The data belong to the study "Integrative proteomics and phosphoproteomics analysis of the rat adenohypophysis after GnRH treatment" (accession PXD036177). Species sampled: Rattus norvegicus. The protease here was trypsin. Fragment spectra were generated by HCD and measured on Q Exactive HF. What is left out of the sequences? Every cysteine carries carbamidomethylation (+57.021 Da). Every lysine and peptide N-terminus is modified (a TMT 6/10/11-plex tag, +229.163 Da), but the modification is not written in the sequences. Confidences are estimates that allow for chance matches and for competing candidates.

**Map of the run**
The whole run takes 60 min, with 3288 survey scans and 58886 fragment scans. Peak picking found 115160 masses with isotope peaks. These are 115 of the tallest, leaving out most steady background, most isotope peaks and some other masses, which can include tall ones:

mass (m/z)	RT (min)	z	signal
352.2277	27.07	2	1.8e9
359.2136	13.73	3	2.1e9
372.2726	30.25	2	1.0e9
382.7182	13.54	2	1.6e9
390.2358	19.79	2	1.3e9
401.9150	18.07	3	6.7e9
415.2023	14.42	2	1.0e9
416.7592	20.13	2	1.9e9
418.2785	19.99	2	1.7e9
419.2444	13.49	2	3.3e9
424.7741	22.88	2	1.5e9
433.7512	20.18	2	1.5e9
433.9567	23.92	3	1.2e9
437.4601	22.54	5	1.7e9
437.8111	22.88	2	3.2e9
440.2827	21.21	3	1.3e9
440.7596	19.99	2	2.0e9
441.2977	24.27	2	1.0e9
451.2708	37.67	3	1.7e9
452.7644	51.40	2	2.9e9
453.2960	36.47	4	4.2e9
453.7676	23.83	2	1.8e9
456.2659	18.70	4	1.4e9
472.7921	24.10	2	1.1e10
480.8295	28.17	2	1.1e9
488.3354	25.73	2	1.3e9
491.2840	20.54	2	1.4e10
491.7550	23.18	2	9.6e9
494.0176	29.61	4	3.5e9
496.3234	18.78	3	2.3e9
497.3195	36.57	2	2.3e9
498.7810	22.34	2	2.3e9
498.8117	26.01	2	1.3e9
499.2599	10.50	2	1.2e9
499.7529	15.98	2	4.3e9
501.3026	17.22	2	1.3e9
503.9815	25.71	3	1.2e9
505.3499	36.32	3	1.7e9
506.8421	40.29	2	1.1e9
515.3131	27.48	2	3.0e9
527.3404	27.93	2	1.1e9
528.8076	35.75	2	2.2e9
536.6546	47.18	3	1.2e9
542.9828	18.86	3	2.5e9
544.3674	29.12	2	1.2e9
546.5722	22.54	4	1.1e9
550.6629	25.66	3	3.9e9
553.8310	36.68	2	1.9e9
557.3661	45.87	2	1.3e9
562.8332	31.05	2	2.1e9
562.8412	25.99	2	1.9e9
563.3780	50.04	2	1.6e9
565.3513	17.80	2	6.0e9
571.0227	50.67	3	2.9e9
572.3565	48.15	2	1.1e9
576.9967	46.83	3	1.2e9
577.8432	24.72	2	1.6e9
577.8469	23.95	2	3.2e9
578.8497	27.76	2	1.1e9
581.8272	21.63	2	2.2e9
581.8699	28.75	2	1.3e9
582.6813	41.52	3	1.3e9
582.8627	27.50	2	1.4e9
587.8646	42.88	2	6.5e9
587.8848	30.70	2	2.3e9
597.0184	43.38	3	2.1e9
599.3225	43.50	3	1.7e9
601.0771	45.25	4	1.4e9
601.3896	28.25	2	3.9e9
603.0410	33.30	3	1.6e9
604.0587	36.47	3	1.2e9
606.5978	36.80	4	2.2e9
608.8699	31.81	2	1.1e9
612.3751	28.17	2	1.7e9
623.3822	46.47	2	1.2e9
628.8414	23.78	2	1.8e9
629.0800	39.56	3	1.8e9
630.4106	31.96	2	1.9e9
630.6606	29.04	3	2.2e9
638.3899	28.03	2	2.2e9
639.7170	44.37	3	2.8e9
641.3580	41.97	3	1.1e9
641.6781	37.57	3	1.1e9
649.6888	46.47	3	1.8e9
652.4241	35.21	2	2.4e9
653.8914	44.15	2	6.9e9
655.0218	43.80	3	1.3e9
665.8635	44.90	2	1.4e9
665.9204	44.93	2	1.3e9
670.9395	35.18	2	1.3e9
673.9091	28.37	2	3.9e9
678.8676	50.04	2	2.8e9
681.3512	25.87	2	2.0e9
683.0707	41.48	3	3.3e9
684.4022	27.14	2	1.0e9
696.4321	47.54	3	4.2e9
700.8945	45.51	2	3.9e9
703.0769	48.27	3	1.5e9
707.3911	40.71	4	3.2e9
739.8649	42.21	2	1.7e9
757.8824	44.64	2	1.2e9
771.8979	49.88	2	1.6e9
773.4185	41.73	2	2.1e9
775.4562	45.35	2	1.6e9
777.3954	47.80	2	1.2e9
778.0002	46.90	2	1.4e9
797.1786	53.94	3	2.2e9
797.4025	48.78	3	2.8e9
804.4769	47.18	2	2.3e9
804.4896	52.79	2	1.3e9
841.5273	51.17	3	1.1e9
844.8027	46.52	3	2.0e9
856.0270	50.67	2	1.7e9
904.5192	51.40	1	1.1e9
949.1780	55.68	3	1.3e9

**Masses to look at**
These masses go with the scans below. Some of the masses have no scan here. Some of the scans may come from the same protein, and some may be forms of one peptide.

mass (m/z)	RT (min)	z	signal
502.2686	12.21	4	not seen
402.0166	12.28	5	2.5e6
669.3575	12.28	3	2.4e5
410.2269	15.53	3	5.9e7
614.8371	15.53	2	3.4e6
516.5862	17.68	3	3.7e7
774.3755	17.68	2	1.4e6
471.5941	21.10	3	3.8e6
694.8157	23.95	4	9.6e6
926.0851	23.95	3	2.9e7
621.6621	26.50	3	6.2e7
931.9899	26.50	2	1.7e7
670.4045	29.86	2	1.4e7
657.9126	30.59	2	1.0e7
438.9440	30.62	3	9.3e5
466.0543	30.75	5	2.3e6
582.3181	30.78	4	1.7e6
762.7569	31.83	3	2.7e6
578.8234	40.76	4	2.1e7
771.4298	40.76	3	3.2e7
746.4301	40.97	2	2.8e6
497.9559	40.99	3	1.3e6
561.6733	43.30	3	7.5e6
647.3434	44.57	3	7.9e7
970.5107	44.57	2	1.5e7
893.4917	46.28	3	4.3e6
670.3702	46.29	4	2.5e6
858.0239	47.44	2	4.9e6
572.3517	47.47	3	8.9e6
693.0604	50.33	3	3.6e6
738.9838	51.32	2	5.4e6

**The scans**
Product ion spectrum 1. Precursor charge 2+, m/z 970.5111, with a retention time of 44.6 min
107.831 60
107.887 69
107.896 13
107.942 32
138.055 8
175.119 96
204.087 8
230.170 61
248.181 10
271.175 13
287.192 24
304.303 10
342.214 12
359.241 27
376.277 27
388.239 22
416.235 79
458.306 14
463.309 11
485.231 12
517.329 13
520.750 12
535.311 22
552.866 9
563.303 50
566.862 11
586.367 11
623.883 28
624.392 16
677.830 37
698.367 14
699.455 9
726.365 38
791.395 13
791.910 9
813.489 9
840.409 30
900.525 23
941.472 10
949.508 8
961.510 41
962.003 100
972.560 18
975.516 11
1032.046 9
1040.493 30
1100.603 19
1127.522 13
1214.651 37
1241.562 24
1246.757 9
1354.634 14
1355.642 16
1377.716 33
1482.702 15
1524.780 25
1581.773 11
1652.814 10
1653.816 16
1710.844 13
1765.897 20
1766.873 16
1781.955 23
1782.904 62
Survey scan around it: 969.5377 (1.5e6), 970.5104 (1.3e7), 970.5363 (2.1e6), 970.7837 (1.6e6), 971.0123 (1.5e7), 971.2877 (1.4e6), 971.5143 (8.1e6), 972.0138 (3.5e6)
Fragment assignments: y1 = 175.119; y3 = 359.241; y4 = 458.306; y5 = 586.367; y6 = 699.455; y7 = 813.489; y8 = 900.525; y10 = 1100.603; y11 = 1214.651; y12 = 1377.716; y13 = 1524.780; y14 = 1653.816; b1 = 287.192; b2 = 416.235; b3 = 563.303; b4 = 726.365; b5 = 840.409; b7 = 1040.493; b8 = 1127.522; b9 = 1241.562; b10 = 1354.634; b11 = 1482.702; b12 = 1581.773; b13 = 1652.814; b14 = 1765.897; y2-NH3 = 271.175; y3-NH3 = 342.214; a2 = 388.239; a3 = 535.311; a4 = 698.367; p-H2O^2 = 961.510; p-NH3^2 = 962.003; tag ion = 230.170; b10 M+1 = 1355.642
Proposed peptides: {"GEFYNEASNLQVAIR": 0.99}

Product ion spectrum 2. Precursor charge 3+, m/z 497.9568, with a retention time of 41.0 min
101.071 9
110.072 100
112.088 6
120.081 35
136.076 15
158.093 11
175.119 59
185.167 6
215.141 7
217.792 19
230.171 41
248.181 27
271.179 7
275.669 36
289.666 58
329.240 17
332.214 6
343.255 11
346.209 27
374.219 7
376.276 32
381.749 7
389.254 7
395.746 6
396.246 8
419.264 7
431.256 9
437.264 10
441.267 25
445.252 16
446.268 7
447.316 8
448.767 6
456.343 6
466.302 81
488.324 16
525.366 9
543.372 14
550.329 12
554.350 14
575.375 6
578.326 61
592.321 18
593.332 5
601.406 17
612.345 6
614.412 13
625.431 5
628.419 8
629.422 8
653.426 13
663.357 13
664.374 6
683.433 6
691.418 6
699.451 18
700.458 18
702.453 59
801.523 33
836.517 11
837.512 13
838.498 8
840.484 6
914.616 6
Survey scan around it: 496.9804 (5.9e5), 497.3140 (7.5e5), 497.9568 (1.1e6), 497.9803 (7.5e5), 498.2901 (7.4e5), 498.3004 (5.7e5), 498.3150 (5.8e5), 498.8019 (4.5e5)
Fragment assignments: y1 = 175.119; y3 = 374.219; y4 = 445.252; y5 = 592.321; y6 = 663.357; b1 = 343.255; b2 = 456.343; b3 = 543.372; b4 = 614.412; y1-NH3 = 158.093; b3-H2O = 525.366; b5-H2O = 683.433; immonium Q = 101.071; immonium R-NH3 = 112.088; immonium F = 120.081; tag ion = 230.171
Proposed peptides: {"LLSASQAFAAQR": 0.99}

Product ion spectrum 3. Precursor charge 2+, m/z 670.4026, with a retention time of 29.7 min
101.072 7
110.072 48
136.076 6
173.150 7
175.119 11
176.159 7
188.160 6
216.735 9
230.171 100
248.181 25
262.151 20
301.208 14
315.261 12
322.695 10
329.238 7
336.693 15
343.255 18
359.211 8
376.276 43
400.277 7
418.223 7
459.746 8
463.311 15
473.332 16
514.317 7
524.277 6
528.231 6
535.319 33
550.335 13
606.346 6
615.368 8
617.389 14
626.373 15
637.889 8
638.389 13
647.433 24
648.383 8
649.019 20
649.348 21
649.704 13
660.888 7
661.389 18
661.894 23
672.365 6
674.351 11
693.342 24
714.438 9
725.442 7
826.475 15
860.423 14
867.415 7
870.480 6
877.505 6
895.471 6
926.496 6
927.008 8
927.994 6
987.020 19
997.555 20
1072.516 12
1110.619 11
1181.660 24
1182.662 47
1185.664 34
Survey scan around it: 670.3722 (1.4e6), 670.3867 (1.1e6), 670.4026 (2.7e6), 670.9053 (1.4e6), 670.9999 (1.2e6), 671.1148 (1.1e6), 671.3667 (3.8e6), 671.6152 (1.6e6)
Fragment assignments: y1 = 376.276; y2 = 463.311; y3 = 626.373; y4 = 725.442; y7 = 997.555; b1 = 343.255; b2 = 400.277; b3 = 514.317; b4 = 615.368; b5 = 714.438; b6 = 877.505; a1 = 315.261; p-NH3^2 = 661.894; immonium Y = 136.076; tag ion = 230.171
Proposed peptides: {"IGNTVYSK": 0.99}

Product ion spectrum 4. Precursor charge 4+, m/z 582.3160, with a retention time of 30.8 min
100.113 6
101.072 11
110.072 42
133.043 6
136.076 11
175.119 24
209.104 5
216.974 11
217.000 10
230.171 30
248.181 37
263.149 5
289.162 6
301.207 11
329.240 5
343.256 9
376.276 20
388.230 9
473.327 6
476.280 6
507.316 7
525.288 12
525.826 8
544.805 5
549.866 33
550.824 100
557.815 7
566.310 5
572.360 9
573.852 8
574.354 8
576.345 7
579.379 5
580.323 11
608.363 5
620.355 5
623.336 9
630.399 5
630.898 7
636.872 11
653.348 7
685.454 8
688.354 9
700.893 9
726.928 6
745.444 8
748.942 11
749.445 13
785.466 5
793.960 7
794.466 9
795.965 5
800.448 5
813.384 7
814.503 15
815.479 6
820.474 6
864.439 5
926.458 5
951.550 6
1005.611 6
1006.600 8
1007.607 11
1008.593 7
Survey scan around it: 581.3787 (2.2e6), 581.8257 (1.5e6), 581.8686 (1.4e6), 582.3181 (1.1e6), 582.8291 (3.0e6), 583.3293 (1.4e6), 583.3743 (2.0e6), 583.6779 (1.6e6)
Fragment assignments: y1 = 175.119; y2 = 289.162; y3 = 388.230; y4 = 525.288; y4^2 = 263.149; y5 = 653.348; y6 = 813.384; y7 = 926.458; y11^2 = 688.354; y15^3 = 623.336; b1 = 301.207; b4 = 572.360; b5 = 685.454; b6 = 814.503; b7 = 951.550; b7^2 = 476.280; b8^2 = 544.805; b9^2 = 580.323; b10^2 = 636.872; b11^2 = 700.893; immonium Q = 101.072; immonium H = 110.072; immonium C(cam) = 133.043; tag ion = 230.171
Proposed peptides: {"AASLLEHHAIQLCQHVNR": 0.99}

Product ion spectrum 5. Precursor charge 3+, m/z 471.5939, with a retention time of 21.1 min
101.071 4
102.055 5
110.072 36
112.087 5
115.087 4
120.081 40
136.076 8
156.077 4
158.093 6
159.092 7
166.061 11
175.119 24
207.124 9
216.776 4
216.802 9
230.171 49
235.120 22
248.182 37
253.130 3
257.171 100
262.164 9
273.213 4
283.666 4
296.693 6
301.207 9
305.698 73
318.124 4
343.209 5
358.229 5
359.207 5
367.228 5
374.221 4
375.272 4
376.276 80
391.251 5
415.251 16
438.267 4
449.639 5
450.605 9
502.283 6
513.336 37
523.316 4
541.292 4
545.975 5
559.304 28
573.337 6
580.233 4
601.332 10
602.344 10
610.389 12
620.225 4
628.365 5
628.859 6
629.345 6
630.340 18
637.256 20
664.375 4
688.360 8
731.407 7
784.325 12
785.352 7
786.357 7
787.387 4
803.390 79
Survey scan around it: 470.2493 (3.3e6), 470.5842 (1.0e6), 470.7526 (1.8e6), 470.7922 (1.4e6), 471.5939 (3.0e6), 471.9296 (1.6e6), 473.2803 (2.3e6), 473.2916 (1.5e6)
Fragment assignments: y1 = 376.276; y2 = 513.336; y2^2 = 257.171; y3 = 610.389; y3^2 = 305.698; b1 = 301.207; b2 = 415.251; b3 = 601.332; b4 = 688.360; b5 = 803.390; b5-NH3 = 786.357; a1 = 273.213; a3 = 573.337; internal PH-CO = 207.124; internal PH = 235.120; immonium H = 110.072; immonium W = 159.092; tag ion = 230.171
Proposed peptides: {"ANWSDPHK": 0.98}

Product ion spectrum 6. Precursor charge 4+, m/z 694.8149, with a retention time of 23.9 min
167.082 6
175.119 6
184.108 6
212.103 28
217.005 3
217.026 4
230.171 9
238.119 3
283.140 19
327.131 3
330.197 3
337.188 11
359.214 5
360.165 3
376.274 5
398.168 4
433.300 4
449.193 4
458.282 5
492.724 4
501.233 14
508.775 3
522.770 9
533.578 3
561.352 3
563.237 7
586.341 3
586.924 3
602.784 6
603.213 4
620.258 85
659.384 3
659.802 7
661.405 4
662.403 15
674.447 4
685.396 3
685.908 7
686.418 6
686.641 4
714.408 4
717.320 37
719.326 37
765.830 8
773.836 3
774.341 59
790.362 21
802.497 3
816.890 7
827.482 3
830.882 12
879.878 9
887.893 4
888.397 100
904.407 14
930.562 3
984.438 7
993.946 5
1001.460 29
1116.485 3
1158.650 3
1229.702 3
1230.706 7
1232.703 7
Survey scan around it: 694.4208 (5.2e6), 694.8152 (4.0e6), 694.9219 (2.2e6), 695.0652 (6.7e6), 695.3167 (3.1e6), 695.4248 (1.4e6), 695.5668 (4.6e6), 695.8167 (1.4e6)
Fragment assignments: y1 = 175.119; y3 = 449.193; y4 = 563.237; y5 = 620.258; y6 = 719.326; y6^2 = 360.165; y7 = 790.362; y8 = 904.407; y9 = 1001.460; y9^2 = 501.233; y10 = 1116.485; b3 = 659.384; b3^2 = 330.197; b6^2 = 522.770; b7^2 = 602.784; b8^2 = 659.802; b9^2 = 717.320; b10^2 = 774.341; b11^2 = 830.882; b12^2 = 888.397; b14^2 = 993.946; y9-NH3 = 984.438; y9-NH3^2 = 492.724; b10-NH3^2 = 765.830; b12-NH3^2 = 879.878; internal PN-CO = 184.108; internal PN = 212.103; internal PNA = 283.140; internal DPN = 327.131; internal DPNA = 398.168; tag ion = 230.171
Proposed peptides: {"LCRPCQCNDNIDPNAVGNCNR": 0.99}
Probable co-eluting peptide: EVQQLQGK [z=2] - y1 = 376.274; y2 = 433.300; b2 = 458.282; b3 = 586.341; y5 = 802.497; b5 = 827.482; y6 = 930.562

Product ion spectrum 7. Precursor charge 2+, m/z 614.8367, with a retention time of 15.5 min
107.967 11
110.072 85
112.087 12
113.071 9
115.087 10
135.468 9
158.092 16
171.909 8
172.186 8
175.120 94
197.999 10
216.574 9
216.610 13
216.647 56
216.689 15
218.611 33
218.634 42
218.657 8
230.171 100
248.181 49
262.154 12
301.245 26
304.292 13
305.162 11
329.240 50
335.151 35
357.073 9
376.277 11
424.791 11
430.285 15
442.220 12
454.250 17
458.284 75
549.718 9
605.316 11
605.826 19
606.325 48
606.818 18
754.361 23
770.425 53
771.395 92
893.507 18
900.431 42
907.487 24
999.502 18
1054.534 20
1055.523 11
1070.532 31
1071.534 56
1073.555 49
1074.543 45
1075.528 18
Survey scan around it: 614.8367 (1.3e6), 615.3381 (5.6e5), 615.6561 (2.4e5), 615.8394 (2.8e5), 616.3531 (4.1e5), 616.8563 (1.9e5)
Fragment assignments: y1 = 175.120; y6 = 771.395; y7 = 900.431; b1 = 329.240; b2 = 458.284; b5 = 770.425; b6 = 907.487; b6^2 = 454.250; y1-NH3 = 158.092; y2-NH3 = 305.162; y3-NH3 = 442.220; y6-NH3 = 754.361; a1 = 301.245; a2 = 430.285; p-H2O^2 = 605.826; p-NH3^2 = 606.325; immonium H = 110.072; immonium R-NH3 = 112.087; tag ion = 230.171
Proposed peptides: {"VEPSQHFR": 0.95}

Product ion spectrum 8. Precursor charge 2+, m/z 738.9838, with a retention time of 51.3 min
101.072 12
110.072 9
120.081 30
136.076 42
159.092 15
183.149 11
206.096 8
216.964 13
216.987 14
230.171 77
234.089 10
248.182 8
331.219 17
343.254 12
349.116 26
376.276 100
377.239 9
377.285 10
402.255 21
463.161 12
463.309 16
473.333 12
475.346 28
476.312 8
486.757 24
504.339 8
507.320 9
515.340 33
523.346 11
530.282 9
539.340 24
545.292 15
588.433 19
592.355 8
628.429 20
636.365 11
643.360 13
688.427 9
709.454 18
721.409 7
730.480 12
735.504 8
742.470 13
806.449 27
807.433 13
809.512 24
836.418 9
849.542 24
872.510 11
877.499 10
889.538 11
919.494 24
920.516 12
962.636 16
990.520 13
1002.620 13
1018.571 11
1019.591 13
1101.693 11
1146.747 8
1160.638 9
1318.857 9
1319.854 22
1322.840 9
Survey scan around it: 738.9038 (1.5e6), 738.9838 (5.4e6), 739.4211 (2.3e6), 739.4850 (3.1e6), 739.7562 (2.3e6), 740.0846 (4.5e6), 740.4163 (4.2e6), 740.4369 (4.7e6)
Fragment assignments: y1 = 376.276; y2 = 475.346; y3 = 588.433; y4 = 735.504; y5 = 849.542; y6 = 962.636; y8 = 1146.747; b1 = 331.219; b2 = 402.255; b3 = 515.340; b4 = 628.429; b5 = 742.470; b6 = 889.538; b7 = 1002.620; b8 = 1101.693; b6-NH3 = 872.510; p-NH3^2 = 730.480; immonium F = 120.081; tag ion = 230.171
Proposed peptides: {"TALINFLVK": 0.99}

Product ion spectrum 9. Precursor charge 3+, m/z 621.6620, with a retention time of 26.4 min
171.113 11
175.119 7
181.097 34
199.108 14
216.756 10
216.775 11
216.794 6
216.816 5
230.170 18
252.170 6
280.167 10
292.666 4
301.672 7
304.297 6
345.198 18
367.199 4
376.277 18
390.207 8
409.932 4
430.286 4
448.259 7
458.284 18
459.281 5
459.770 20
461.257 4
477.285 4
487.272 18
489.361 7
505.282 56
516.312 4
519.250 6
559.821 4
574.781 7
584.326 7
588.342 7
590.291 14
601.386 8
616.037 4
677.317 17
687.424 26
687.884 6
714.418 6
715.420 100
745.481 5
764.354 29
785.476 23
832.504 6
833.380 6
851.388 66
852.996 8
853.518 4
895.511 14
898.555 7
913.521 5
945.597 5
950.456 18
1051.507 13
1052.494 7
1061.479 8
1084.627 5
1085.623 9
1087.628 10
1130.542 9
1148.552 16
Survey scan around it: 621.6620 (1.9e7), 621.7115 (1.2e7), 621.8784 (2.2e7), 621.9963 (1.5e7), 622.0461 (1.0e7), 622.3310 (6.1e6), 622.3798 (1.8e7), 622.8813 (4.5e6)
Fragment assignments: y1 = 175.119; y3 = 390.207; y4 = 519.250; y5 = 590.291; y6 = 677.317; y7 = 764.354; y8 = 851.388; y9 = 950.456; y10 = 1051.507; y11 = 1148.552; y11^2 = 574.781; b3 = 505.282; b5 = 715.420; b7 = 913.521; y8-H2O = 833.380; y11-H2O = 1130.542; b3-H2O = 487.272; b4-H2O = 584.326; b7-H2O = 895.511; a3 = 477.285; a5 = 687.424; internal TP-CO = 171.113; internal TP-H2O = 181.097; internal TP = 199.108; tag ion = 230.170
Proposed peptides: {"SSTPLPTVSSSAENTR": 0.99}

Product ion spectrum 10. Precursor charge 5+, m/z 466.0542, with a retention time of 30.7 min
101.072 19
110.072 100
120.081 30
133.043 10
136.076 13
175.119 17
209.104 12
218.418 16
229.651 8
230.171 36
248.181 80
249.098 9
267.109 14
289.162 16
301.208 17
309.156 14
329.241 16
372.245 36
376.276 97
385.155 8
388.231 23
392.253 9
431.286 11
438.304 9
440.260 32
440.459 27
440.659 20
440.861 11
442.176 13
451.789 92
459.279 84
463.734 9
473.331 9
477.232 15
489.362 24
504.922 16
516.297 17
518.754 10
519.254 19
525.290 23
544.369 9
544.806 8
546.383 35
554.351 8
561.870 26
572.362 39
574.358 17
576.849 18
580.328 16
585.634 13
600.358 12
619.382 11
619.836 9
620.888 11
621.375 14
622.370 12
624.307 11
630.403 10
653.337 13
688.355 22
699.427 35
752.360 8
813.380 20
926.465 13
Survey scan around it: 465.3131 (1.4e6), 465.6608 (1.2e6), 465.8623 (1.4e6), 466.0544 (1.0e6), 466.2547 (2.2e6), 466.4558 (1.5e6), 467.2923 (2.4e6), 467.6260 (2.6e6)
Same neutral mass as scan 4, in a different charge state and at about the same time. Recurring here: scan 4's b9^2, y1, y2, y3, y4, y6, y7 and y11^2.
Fragment assignments: y1 = 175.119; y2 = 289.162; y3 = 388.231; y4 = 525.290; y6 = 813.380; y7 = 926.465; y7^2 = 463.734; y11^2 = 688.355; y12^3 = 504.922; y14^3 = 585.634; b1 = 301.208; b2 = 372.245; b3 = 459.279; b4 = 572.362; b8^2 = 544.806; b9^2 = 580.328; y8-NH3^2 = 519.254; b4-H2O = 554.351; a3 = 431.286; a4 = 544.369; immonium Q = 101.072; immonium H = 110.072; immonium C(cam) = 133.043; tag ion = 230.171
Proposed peptides: {"AASLLEHHAIQLCQHVNR": 0.99}

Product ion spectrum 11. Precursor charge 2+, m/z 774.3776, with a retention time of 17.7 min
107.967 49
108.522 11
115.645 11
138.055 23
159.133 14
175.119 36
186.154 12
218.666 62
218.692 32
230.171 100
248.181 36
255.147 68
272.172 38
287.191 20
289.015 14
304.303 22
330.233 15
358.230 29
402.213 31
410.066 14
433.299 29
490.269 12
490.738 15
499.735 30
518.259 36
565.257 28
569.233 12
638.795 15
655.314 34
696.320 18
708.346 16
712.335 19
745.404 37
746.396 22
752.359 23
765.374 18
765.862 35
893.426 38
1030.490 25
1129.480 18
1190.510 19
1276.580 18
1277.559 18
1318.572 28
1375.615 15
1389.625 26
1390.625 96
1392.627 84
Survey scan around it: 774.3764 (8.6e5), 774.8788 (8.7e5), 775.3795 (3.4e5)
Fragment assignments: y1 = 175.119; y2 = 272.172; y6 = 708.346; y8 = 893.426; y9 = 1030.490; y10 = 1190.510; b1 = 287.191; b2 = 358.230; b3 = 518.259; b4 = 655.314; b5 = 712.335; b8^2 = 499.735; b9^2 = 565.257; b10 = 1276.580; b10^2 = 638.795; y2-NH3 = 255.147; y3-NH3 = 402.213; b8-H2O^2 = 490.738; a2 = 330.233; a3 = 490.269; p-H2O^2 = 765.374; p-NH3^2 = 765.862; tag ion = 230.171
Proposed peptides: {"GACHGQTGMFPR": 0.99}

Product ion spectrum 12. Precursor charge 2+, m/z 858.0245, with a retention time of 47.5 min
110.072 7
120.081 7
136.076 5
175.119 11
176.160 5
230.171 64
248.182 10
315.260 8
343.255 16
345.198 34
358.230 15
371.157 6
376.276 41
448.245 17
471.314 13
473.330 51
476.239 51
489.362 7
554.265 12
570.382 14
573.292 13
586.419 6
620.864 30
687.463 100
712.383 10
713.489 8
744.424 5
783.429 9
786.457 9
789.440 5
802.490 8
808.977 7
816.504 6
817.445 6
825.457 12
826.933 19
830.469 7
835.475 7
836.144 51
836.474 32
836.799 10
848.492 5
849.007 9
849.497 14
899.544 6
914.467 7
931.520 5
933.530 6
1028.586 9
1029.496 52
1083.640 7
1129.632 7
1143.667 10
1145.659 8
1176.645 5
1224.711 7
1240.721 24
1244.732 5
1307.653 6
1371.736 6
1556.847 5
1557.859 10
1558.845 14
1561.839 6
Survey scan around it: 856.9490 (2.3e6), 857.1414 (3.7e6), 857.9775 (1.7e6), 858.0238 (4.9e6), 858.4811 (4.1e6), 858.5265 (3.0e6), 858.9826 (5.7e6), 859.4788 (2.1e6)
Fragment assignments: y1 = 376.276; y2 = 473.330; y3 = 586.419; y4 = 687.463; y5 = 816.504; y8 = 1145.659; y9 = 1244.732; b1 = 358.230; b2 = 471.314; b3 = 570.382; b5 = 786.457; b6 = 899.544; b7 = 1028.586; b8 = 1129.632; b9-H2O = 1224.711; tag ion = 230.171
Proposed peptides: {"QLVSELETLPK": 0.99}
Probable co-eluting peptide: DMPPLMDPTLK [z=2] - b2 = 476.239; y2 = 489.362; b3 = 573.292; b5 = 783.429; y5 = 802.490; b6 = 914.467; y6 = 933.530; b7 = 1029.496; y8 = 1143.667; y9 = 1240.721

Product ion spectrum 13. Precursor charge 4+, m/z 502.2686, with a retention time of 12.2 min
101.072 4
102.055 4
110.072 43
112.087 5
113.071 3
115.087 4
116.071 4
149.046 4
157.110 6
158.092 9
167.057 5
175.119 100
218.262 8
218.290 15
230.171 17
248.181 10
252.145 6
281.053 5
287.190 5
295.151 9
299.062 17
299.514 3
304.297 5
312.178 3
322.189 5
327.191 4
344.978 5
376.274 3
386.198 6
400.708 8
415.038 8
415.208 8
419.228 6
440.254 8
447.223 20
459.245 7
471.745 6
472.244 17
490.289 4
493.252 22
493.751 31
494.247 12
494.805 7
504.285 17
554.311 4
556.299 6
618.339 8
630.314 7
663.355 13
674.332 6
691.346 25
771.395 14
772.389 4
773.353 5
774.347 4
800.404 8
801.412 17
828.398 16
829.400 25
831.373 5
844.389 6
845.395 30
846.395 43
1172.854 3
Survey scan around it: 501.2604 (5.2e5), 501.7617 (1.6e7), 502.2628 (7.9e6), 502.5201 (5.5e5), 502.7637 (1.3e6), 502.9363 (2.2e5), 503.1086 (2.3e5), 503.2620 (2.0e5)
Fragment assignments: y1 = 175.119; y2 = 322.189; y3 = 459.245; y5 = 674.332; y6 = 771.395; y6^2 = 386.198; b5^2 = 440.254; b6^2 = 504.285; b8^2 = 618.339; y1-H2O = 157.110; y1-NH3 = 158.092; immonium Q = 101.072; immonium E = 102.055; immonium H = 110.072; immonium R-NH3 = 112.087; tag ion = 230.171
Proposed peptides: {"RIEHNQVEPSQHFR": 0.99}

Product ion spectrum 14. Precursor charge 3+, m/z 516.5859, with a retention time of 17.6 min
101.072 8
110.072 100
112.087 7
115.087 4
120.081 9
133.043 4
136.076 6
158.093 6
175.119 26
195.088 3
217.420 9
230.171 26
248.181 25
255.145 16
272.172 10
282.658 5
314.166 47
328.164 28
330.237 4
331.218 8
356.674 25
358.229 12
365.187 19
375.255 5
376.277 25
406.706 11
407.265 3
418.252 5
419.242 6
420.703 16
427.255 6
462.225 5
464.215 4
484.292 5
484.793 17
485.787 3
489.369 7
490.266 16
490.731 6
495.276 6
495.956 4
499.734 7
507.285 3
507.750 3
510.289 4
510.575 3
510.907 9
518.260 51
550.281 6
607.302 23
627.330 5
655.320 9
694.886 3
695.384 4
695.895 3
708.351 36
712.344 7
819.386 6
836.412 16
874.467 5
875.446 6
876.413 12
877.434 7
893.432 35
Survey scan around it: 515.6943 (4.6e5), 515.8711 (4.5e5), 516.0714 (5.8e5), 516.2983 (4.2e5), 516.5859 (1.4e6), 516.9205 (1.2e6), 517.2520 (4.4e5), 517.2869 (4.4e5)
Same neutral mass as scan 11, at another charge and at about the same time. Shared peaks include that scan's b3, b4, b5, b8^2, y1, y2, y6 and y8.
Fragment assignments: y1 = 175.119; y2 = 272.172; y3 = 419.242; y4 = 550.281; y5 = 607.302; y6 = 708.351; y7 = 836.412; y8 = 893.432; b2 = 358.229; b3 = 518.260; b4 = 655.320; b4^2 = 328.164; b5 = 712.344; b5^2 = 356.674; b6^2 = 420.703; b8^2 = 499.734; y1-NH3 = 158.093; y2-NH3 = 255.145; y7-NH3 = 819.386; b7-H2O^2 = 462.225; b8-H2O^2 = 490.731; a2 = 330.237; a3 = 490.266; p-NH3^3 = 510.907; internal HG = 195.088; immonium Q = 101.072; immonium H = 110.072; immonium R-NH3 = 112.087; immonium F = 120.081; immonium C(cam) = 133.043; tag ion = 230.171
Proposed peptides: {"GACHGQTGMFPR": 0.99}

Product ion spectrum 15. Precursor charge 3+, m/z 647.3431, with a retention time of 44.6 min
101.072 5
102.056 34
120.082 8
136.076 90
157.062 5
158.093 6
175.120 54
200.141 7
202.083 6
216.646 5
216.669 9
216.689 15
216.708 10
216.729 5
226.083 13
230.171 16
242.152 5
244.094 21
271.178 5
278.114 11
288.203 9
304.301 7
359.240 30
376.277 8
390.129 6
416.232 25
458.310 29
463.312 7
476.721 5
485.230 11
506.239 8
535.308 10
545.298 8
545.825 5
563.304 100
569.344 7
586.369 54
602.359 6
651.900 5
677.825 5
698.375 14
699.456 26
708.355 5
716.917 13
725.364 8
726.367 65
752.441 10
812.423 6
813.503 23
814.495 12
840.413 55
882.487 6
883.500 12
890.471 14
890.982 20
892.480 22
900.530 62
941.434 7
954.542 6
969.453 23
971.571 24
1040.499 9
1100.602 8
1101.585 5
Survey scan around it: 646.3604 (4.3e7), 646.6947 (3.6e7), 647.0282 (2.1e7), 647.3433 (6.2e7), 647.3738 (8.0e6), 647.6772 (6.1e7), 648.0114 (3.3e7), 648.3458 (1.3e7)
Same neutral mass as scan 1, in a different charge state and at about the same time. Recurring here: that scan's y1, y3, y4, y5, y6, y7, y8 and y10.
Fragment assignments: y1 = 175.120; y2 = 288.203; y3 = 359.240; y4 = 458.310; y5 = 586.369; y6 = 699.456; y7 = 813.503; y8 = 900.530; y9 = 971.571; y10 = 1100.602; b2 = 416.232; b3 = 563.304; b4 = 726.367; b5 = 840.413; b6 = 969.453; b7 = 1040.499; y1-NH3 = 158.093; y2-NH3 = 271.178; y5-NH3 = 569.344; y8-NH3 = 883.500; y9-NH3 = 954.542; b3-H2O = 545.298; b4-H2O = 708.355; a3 = 535.308; a4 = 698.375; internal SN = 202.083; internal NE-H2O = 226.083; internal LQ = 242.152; internal NE = 244.094; internal YN = 278.114; immonium Q = 101.072; immonium E = 102.056; immonium F = 120.082; immonium Y = 136.076; tag ion = 230.171
Proposed peptides: {"GEFYNEASNLQVAIR": 0.99}

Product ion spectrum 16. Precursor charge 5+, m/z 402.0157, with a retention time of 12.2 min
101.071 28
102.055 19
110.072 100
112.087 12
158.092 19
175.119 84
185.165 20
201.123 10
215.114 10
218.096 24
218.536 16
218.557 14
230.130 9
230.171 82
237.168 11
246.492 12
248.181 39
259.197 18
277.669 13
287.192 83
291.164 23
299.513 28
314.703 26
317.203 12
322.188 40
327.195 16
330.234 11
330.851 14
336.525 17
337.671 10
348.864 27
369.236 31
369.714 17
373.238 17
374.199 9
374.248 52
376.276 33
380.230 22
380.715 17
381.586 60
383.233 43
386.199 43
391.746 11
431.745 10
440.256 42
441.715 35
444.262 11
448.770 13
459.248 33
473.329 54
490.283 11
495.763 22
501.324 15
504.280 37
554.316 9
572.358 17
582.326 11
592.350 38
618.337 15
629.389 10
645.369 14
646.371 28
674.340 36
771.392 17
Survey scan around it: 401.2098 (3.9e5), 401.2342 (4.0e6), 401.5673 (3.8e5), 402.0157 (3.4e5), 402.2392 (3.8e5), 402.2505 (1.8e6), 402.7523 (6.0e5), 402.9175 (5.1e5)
The same neutral mass as scan 13, at another charge and at about the same time. Recurring here: scan 13's b6^2, b8^2, y1, y2, y3, y5, y6 and y6^2.
Fragment assignments: y1 = 175.119; y2 = 322.188; y3 = 459.248; y3^2 = 230.130; y5 = 674.340; y5^2 = 337.671; y6 = 771.392; y6^2 = 386.199; b3^2 = 314.703; b4^2 = 383.233; b5^2 = 440.256; b6^2 = 504.280; b6^3 = 336.525; b8^2 = 618.337; y1-NH3 = 158.092; y7-H2O^2 = 441.715; b5-NH3^2 = 431.745; b6-NH3^2 = 495.763; immonium Q = 101.071; immonium E = 102.055; immonium H = 110.072; immonium R-NH3 = 112.087; tag ion = 230.171
Proposed peptides: {"RIEHNQVEPSQHFR": 0.99}

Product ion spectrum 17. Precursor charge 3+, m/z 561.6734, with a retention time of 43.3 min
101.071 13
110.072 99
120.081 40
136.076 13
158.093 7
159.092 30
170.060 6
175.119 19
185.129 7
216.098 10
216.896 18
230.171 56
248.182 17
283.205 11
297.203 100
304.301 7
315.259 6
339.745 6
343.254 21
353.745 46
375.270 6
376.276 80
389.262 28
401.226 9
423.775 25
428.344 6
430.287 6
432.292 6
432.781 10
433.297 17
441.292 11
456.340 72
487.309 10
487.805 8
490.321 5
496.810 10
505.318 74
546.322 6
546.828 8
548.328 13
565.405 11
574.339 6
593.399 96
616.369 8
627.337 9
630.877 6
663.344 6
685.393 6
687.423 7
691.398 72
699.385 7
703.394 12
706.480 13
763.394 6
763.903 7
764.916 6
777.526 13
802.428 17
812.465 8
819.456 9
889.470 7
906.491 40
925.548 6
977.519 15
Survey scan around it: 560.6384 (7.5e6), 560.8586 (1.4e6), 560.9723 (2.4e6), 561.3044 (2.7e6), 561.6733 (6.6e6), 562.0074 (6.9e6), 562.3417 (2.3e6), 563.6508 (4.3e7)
Fragment assignments: y1 = 376.276; y2 = 505.318; y3 = 691.398; y4 = 819.456; y5 = 906.491; y6 = 977.519; b1 = 343.254; b2 = 456.340; b3 = 593.399; b3^2 = 297.203; b4 = 706.480; b4^2 = 353.745; b5 = 777.526; b5^2 = 389.262; b6^2 = 432.781; b7^2 = 496.810; y2-H2O = 487.309; y4-NH3 = 802.428; y4-H2O^2 = 401.226; y5-NH3 = 889.470; b6-H2O^2 = 423.775; b7-H2O^2 = 487.805; a1 = 315.259; a2 = 428.344; a3 = 565.405; internal LA = 185.129; internal SQ = 216.098; immonium Q = 101.071; immonium H = 110.072; immonium W = 159.092; tag ion = 230.171
Proposed peptides: {"LIHLASQWEK": 0.99}

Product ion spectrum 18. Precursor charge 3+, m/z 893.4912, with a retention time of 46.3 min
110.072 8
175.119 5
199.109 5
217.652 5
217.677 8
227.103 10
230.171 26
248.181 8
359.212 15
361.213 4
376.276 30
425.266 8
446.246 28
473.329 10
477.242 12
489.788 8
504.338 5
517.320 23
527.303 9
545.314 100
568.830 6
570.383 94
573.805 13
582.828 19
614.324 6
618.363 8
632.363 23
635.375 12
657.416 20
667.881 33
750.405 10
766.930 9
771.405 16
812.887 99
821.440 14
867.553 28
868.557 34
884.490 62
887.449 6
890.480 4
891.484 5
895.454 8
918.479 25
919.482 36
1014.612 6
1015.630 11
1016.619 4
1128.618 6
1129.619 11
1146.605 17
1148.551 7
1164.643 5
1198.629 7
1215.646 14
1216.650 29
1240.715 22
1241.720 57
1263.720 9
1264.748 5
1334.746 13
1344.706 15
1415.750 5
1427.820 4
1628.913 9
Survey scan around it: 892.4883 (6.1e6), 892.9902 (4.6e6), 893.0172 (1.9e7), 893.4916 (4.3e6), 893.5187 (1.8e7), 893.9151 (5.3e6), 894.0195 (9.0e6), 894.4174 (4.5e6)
Fragment assignments: y1 = 376.276; y2 = 504.338; y3 = 635.375; y4 = 750.405; y5 = 821.440; y8 = 1146.605; y8^2 = 573.805; y10 = 1344.706; y11 = 1415.750; b3^2 = 425.266; b4^2 = 489.788; b5 = 1164.643; b5^2 = 582.828; b6 = 1263.720; b6^2 = 632.363; b7 = 1334.746; b7^2 = 667.881; b9^2 = 766.930; tag ion = 230.171
Proposed peptides: {"KFDEWVAPTPEVADMQK": 0.99}
Probable co-eluting peptide: ESVPEFPLSPPK [z=2] - b2 = 446.246; y2 = 473.329; b3 = 545.314; y3 = 570.383; y4 = 657.416; y6 = 867.553; b6 = 918.479; b8 = 1128.618; b9 = 1215.646; y9 = 1240.715

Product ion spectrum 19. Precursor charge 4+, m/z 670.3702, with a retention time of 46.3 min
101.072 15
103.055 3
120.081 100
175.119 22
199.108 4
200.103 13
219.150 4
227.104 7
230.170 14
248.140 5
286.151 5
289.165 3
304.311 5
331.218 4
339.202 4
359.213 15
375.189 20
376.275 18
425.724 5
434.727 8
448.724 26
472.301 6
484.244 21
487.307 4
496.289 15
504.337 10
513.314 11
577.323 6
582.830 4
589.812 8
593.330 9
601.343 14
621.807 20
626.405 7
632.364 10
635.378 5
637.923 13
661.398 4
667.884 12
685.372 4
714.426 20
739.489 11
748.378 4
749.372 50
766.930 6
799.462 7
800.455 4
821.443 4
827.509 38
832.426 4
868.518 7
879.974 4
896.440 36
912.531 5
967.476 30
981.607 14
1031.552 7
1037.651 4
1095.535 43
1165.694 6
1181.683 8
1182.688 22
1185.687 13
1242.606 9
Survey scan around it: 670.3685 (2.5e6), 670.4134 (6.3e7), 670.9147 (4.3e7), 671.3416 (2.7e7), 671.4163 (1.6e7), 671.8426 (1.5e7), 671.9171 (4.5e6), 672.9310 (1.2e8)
The same neutral mass as scan 18, at another charge and at about the same time. The peaks in common include scan 18's b5^2, b6^2, b7^2, b9^2, y1, y2, y3 and y5.
Fragment assignments: y1 = 376.275; y2 = 504.337; y3 = 635.378; y5 = 821.443; b5^2 = 582.830; b6^2 = 632.364; b7^2 = 667.884; b9^2 = 766.930; b11^2 = 879.974; y2-NH3 = 487.307; y7-H2O = 1031.552; immonium Q = 101.072; immonium F = 120.081; tag ion = 230.170
Proposed peptides: {"KFDEWVAPTPEVADMQK": 0.99}
Probable co-eluting peptide: ELEIIPLQR [z=2] - y1 = 175.119; b2 = 472.301; y4 = 513.314; b3 = 601.343; y5 = 626.405; b4 = 714.426; y6 = 739.489; b5 = 827.509; b7 = 1037.651

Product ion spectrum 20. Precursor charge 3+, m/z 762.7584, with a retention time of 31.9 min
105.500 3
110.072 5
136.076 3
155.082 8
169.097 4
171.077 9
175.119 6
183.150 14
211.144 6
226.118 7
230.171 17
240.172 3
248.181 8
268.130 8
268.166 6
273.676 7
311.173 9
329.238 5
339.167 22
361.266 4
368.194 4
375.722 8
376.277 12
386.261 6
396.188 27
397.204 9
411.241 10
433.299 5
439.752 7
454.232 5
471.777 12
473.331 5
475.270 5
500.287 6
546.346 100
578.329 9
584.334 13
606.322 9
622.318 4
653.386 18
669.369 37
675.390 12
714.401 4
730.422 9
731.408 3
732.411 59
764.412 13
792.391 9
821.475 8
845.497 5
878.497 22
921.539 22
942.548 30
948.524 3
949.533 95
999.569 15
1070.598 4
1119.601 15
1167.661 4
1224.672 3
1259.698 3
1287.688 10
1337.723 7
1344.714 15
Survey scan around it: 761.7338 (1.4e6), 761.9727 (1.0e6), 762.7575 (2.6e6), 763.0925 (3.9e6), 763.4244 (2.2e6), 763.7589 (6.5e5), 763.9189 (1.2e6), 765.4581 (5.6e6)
Fragment assignments: y1 = 376.277; y2 = 433.299; y3 = 546.346; y3^2 = 273.676; y4 = 675.390; y5 = 732.411; y6 = 845.497; y7 = 942.548; y7^2 = 471.777; y8 = 999.569; y8^2 = 500.287; y9 = 1070.598; y10 = 1167.661; y10^2 = 584.334; y11 = 1224.672; y12 = 1337.723; y12^2 = 669.369; b1 = 329.238; b2 = 386.261; b5 = 653.386; b7 = 821.475; b8 = 878.497; b9 = 949.533; b11 = 1119.601; b13 = 1287.688; b14 = 1344.714; y5-H2O = 714.401; a9 = 921.539; a13 = 1259.698; internal GP = 155.082; internal PA = 169.097; internal P[Oxidation]G = 171.077; internal PI-CO = 183.150; internal PI = 211.144; internal GPA = 226.118; internal GPP[Oxidation] = 268.130; internal GPI = 268.166; internal P[Oxidation]GPA = 339.167; internal P[Oxidation]GPAG = 396.188; tag ion = 230.171
Proposed peptides: {"VGPP[Oxidation]GPAGAP[Oxidation]GPAGPIGEP[Oxidation]GK": 0.70}

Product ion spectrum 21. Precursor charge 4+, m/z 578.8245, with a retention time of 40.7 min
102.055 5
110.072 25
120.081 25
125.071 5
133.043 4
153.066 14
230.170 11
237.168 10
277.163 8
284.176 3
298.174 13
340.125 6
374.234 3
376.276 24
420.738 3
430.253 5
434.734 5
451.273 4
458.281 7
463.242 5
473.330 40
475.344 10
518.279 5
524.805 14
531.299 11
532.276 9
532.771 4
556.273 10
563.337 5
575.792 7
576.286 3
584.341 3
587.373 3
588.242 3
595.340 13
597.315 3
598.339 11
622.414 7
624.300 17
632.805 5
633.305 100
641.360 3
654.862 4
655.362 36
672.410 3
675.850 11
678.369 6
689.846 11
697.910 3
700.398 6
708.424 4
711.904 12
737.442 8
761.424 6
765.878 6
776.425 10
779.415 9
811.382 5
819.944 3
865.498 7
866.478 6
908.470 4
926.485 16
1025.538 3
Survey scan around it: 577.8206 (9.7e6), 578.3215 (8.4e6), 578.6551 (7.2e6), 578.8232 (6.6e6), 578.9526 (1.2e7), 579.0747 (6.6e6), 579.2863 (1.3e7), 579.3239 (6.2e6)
Fragment assignments: y1 = 376.276; y2 = 473.330; y2^2 = 237.168; y3 = 587.373; b2^2 = 374.234; b4^2 = 451.273; b5^2 = 524.805; b6^2 = 598.339; b7^2 = 655.362; b8^2 = 711.904; b9^2 = 776.425; b10^2 = 819.944; immonium E = 102.055; immonium F = 120.081; immonium C(cam) = 133.043; tag ion = 230.170
Proposed peptides: {"CKPGFFNLESSNPK": 0.99}

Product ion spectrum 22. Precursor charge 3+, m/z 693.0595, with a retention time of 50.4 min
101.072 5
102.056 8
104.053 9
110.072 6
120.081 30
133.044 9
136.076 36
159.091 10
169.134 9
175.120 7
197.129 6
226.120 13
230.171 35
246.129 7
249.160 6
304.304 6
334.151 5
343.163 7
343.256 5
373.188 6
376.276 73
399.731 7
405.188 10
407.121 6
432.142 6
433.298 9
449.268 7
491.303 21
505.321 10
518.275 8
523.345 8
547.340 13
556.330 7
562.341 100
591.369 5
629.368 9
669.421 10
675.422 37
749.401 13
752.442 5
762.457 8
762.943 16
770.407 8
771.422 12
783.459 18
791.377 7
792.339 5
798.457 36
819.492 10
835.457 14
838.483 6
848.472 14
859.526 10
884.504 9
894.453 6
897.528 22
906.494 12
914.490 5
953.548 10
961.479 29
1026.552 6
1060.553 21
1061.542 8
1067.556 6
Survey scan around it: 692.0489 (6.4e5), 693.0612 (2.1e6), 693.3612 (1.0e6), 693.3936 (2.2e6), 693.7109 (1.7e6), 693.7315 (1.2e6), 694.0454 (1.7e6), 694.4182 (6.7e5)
Fragment assignments: y1 = 376.276; y2 = 491.303; y3 = 562.341; y4 = 675.422; y5 = 838.483; y7 = 1067.556; b4 = 556.330; b5 = 669.421; b6 = 798.457; b7 = 897.528; internal PAG = 226.120; internal LND = 343.163; immonium Y = 136.076; tag ion = 230.171
Proposed peptides: {"TPAGLQ[Deamidated]VLNDYLADK": 0.99}

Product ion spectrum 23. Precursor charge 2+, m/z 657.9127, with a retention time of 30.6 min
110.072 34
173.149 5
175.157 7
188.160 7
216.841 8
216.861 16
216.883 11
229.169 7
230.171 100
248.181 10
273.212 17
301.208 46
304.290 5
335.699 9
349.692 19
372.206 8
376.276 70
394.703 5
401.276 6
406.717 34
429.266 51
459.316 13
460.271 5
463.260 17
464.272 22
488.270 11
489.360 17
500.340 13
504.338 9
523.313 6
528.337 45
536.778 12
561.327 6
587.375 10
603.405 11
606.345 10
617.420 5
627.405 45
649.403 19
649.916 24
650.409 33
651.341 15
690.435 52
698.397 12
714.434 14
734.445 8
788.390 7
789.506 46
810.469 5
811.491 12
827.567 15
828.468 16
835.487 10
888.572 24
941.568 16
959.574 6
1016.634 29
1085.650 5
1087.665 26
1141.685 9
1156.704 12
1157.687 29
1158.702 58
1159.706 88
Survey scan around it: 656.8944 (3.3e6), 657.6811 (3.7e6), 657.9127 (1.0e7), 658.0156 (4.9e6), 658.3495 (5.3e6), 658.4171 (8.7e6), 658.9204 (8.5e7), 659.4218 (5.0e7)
Fragment assignments: y1 = 376.276; y2 = 504.338; y3 = 617.420; y5 = 827.567; b3 = 488.270; b5 = 698.397; b6 = 811.491; a3 = 460.271; p-NH3^2 = 649.403; tag ion = 230.171
Proposed peptides: {"GNSPLLQK": 0.90}

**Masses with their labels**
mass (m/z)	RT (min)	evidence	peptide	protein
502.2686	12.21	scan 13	RIEHNQVEPSQHFR	Tmpo
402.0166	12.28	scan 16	RIEHNQVEPSQHFR	Tmpo
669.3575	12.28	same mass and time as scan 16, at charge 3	RIEHNQVEPSQHFR	Tmpo
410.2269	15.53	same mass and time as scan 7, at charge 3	VEPSQHFR	Tmpo
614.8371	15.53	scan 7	VEPSQHFR	Tmpo
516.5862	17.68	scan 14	GACHGQTGMFPR	Grb2
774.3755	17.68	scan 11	GACHGQTGMFPR	Grb2
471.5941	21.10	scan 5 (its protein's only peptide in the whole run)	ANWSDPHK	Dcxr (rests on one peptide)
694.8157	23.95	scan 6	LCRPCQCNDNIDPNAVGNCNR	Lamc1
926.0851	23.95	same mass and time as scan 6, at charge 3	LCRPCQCNDNIDPNAVGNCNR	Lamc1
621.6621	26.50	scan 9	SSTPLPTVSSSAENTR	Tmpo
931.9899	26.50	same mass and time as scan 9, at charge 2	SSTPLPTVSSSAENTR	Tmpo
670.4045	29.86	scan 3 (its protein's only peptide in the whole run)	IGNTVYSK	Saal1 (rests on one peptide)
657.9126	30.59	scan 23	GNSPLLQK	Ascc2
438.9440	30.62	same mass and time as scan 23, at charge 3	GNSPLLQK	Ascc2
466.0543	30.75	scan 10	AASLLEHHAIQLCQHVNR	Ccdc22
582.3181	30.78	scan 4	AASLLEHHAIQLCQHVNR	Ccdc22
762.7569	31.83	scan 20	VGPP[Oxidation]GPAGAP[Oxidation]GPAGPIGEP[Oxidation]GK (uncertain)	Col5a2, if the peptide is right
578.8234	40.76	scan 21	CKPGFFNLESSNPK	Lamc1
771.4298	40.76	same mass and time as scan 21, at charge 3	CKPGFFNLESSNPK	Lamc1
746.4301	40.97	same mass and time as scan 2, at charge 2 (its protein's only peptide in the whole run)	LLSASQAFAAQR	Agpat5 (rests on one peptide)
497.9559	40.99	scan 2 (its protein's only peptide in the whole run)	LLSASQAFAAQR	Agpat5 (rests on one peptide)
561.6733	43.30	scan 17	LIHLASQWEK	Ccdc22
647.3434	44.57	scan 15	GEFYNEASNLQVAIR	Ndufv1
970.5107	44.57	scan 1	GEFYNEASNLQVAIR	Ndufv1
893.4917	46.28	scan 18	KFDEWVAPTPEVADMQK	Ascc2
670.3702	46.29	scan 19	KFDEWVAPTPEVADMQK	Ascc2
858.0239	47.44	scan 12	QLVSELETLPK	Ccdc22
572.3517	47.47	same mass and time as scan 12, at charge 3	QLVSELETLPK	Ccdc22
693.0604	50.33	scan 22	TPAGLQ[Deamidated]VLNDYLADK	Eef1b2
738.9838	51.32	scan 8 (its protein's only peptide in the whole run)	TALINFLVK	Lars2 (rests on one peptide)

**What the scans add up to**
- Scans 4, 10, 12 and 17: 3 peptides of Coiled-coil domain-containing protein 22 (Ccdc22, P86182). These scans cover residues 203-220, 414-423 and 476-486 of its 627 residues.
- Scans 6 and 21: 2 peptides of Laminin subunit gamma-1 (Lamc1, F1MAA7). These scans cover residues 475-488 and 822-842 of its 1607 residues.
- Scans 7, 9, 13 and 16: 3 peptides of Solute carrier family 25 member 3 (Tmpo, A0A8I6ADD0). These scans cover residues 157-172 and 215-228 of its 412 residues.
- Scans 18, 19 and 23: 2 peptides of Activating signal cointegrator 1 complex subunit 2 (Ascc2, A0A8I6ANY1). These scans cover residues 101-117 and 171-178 of its 749 residues.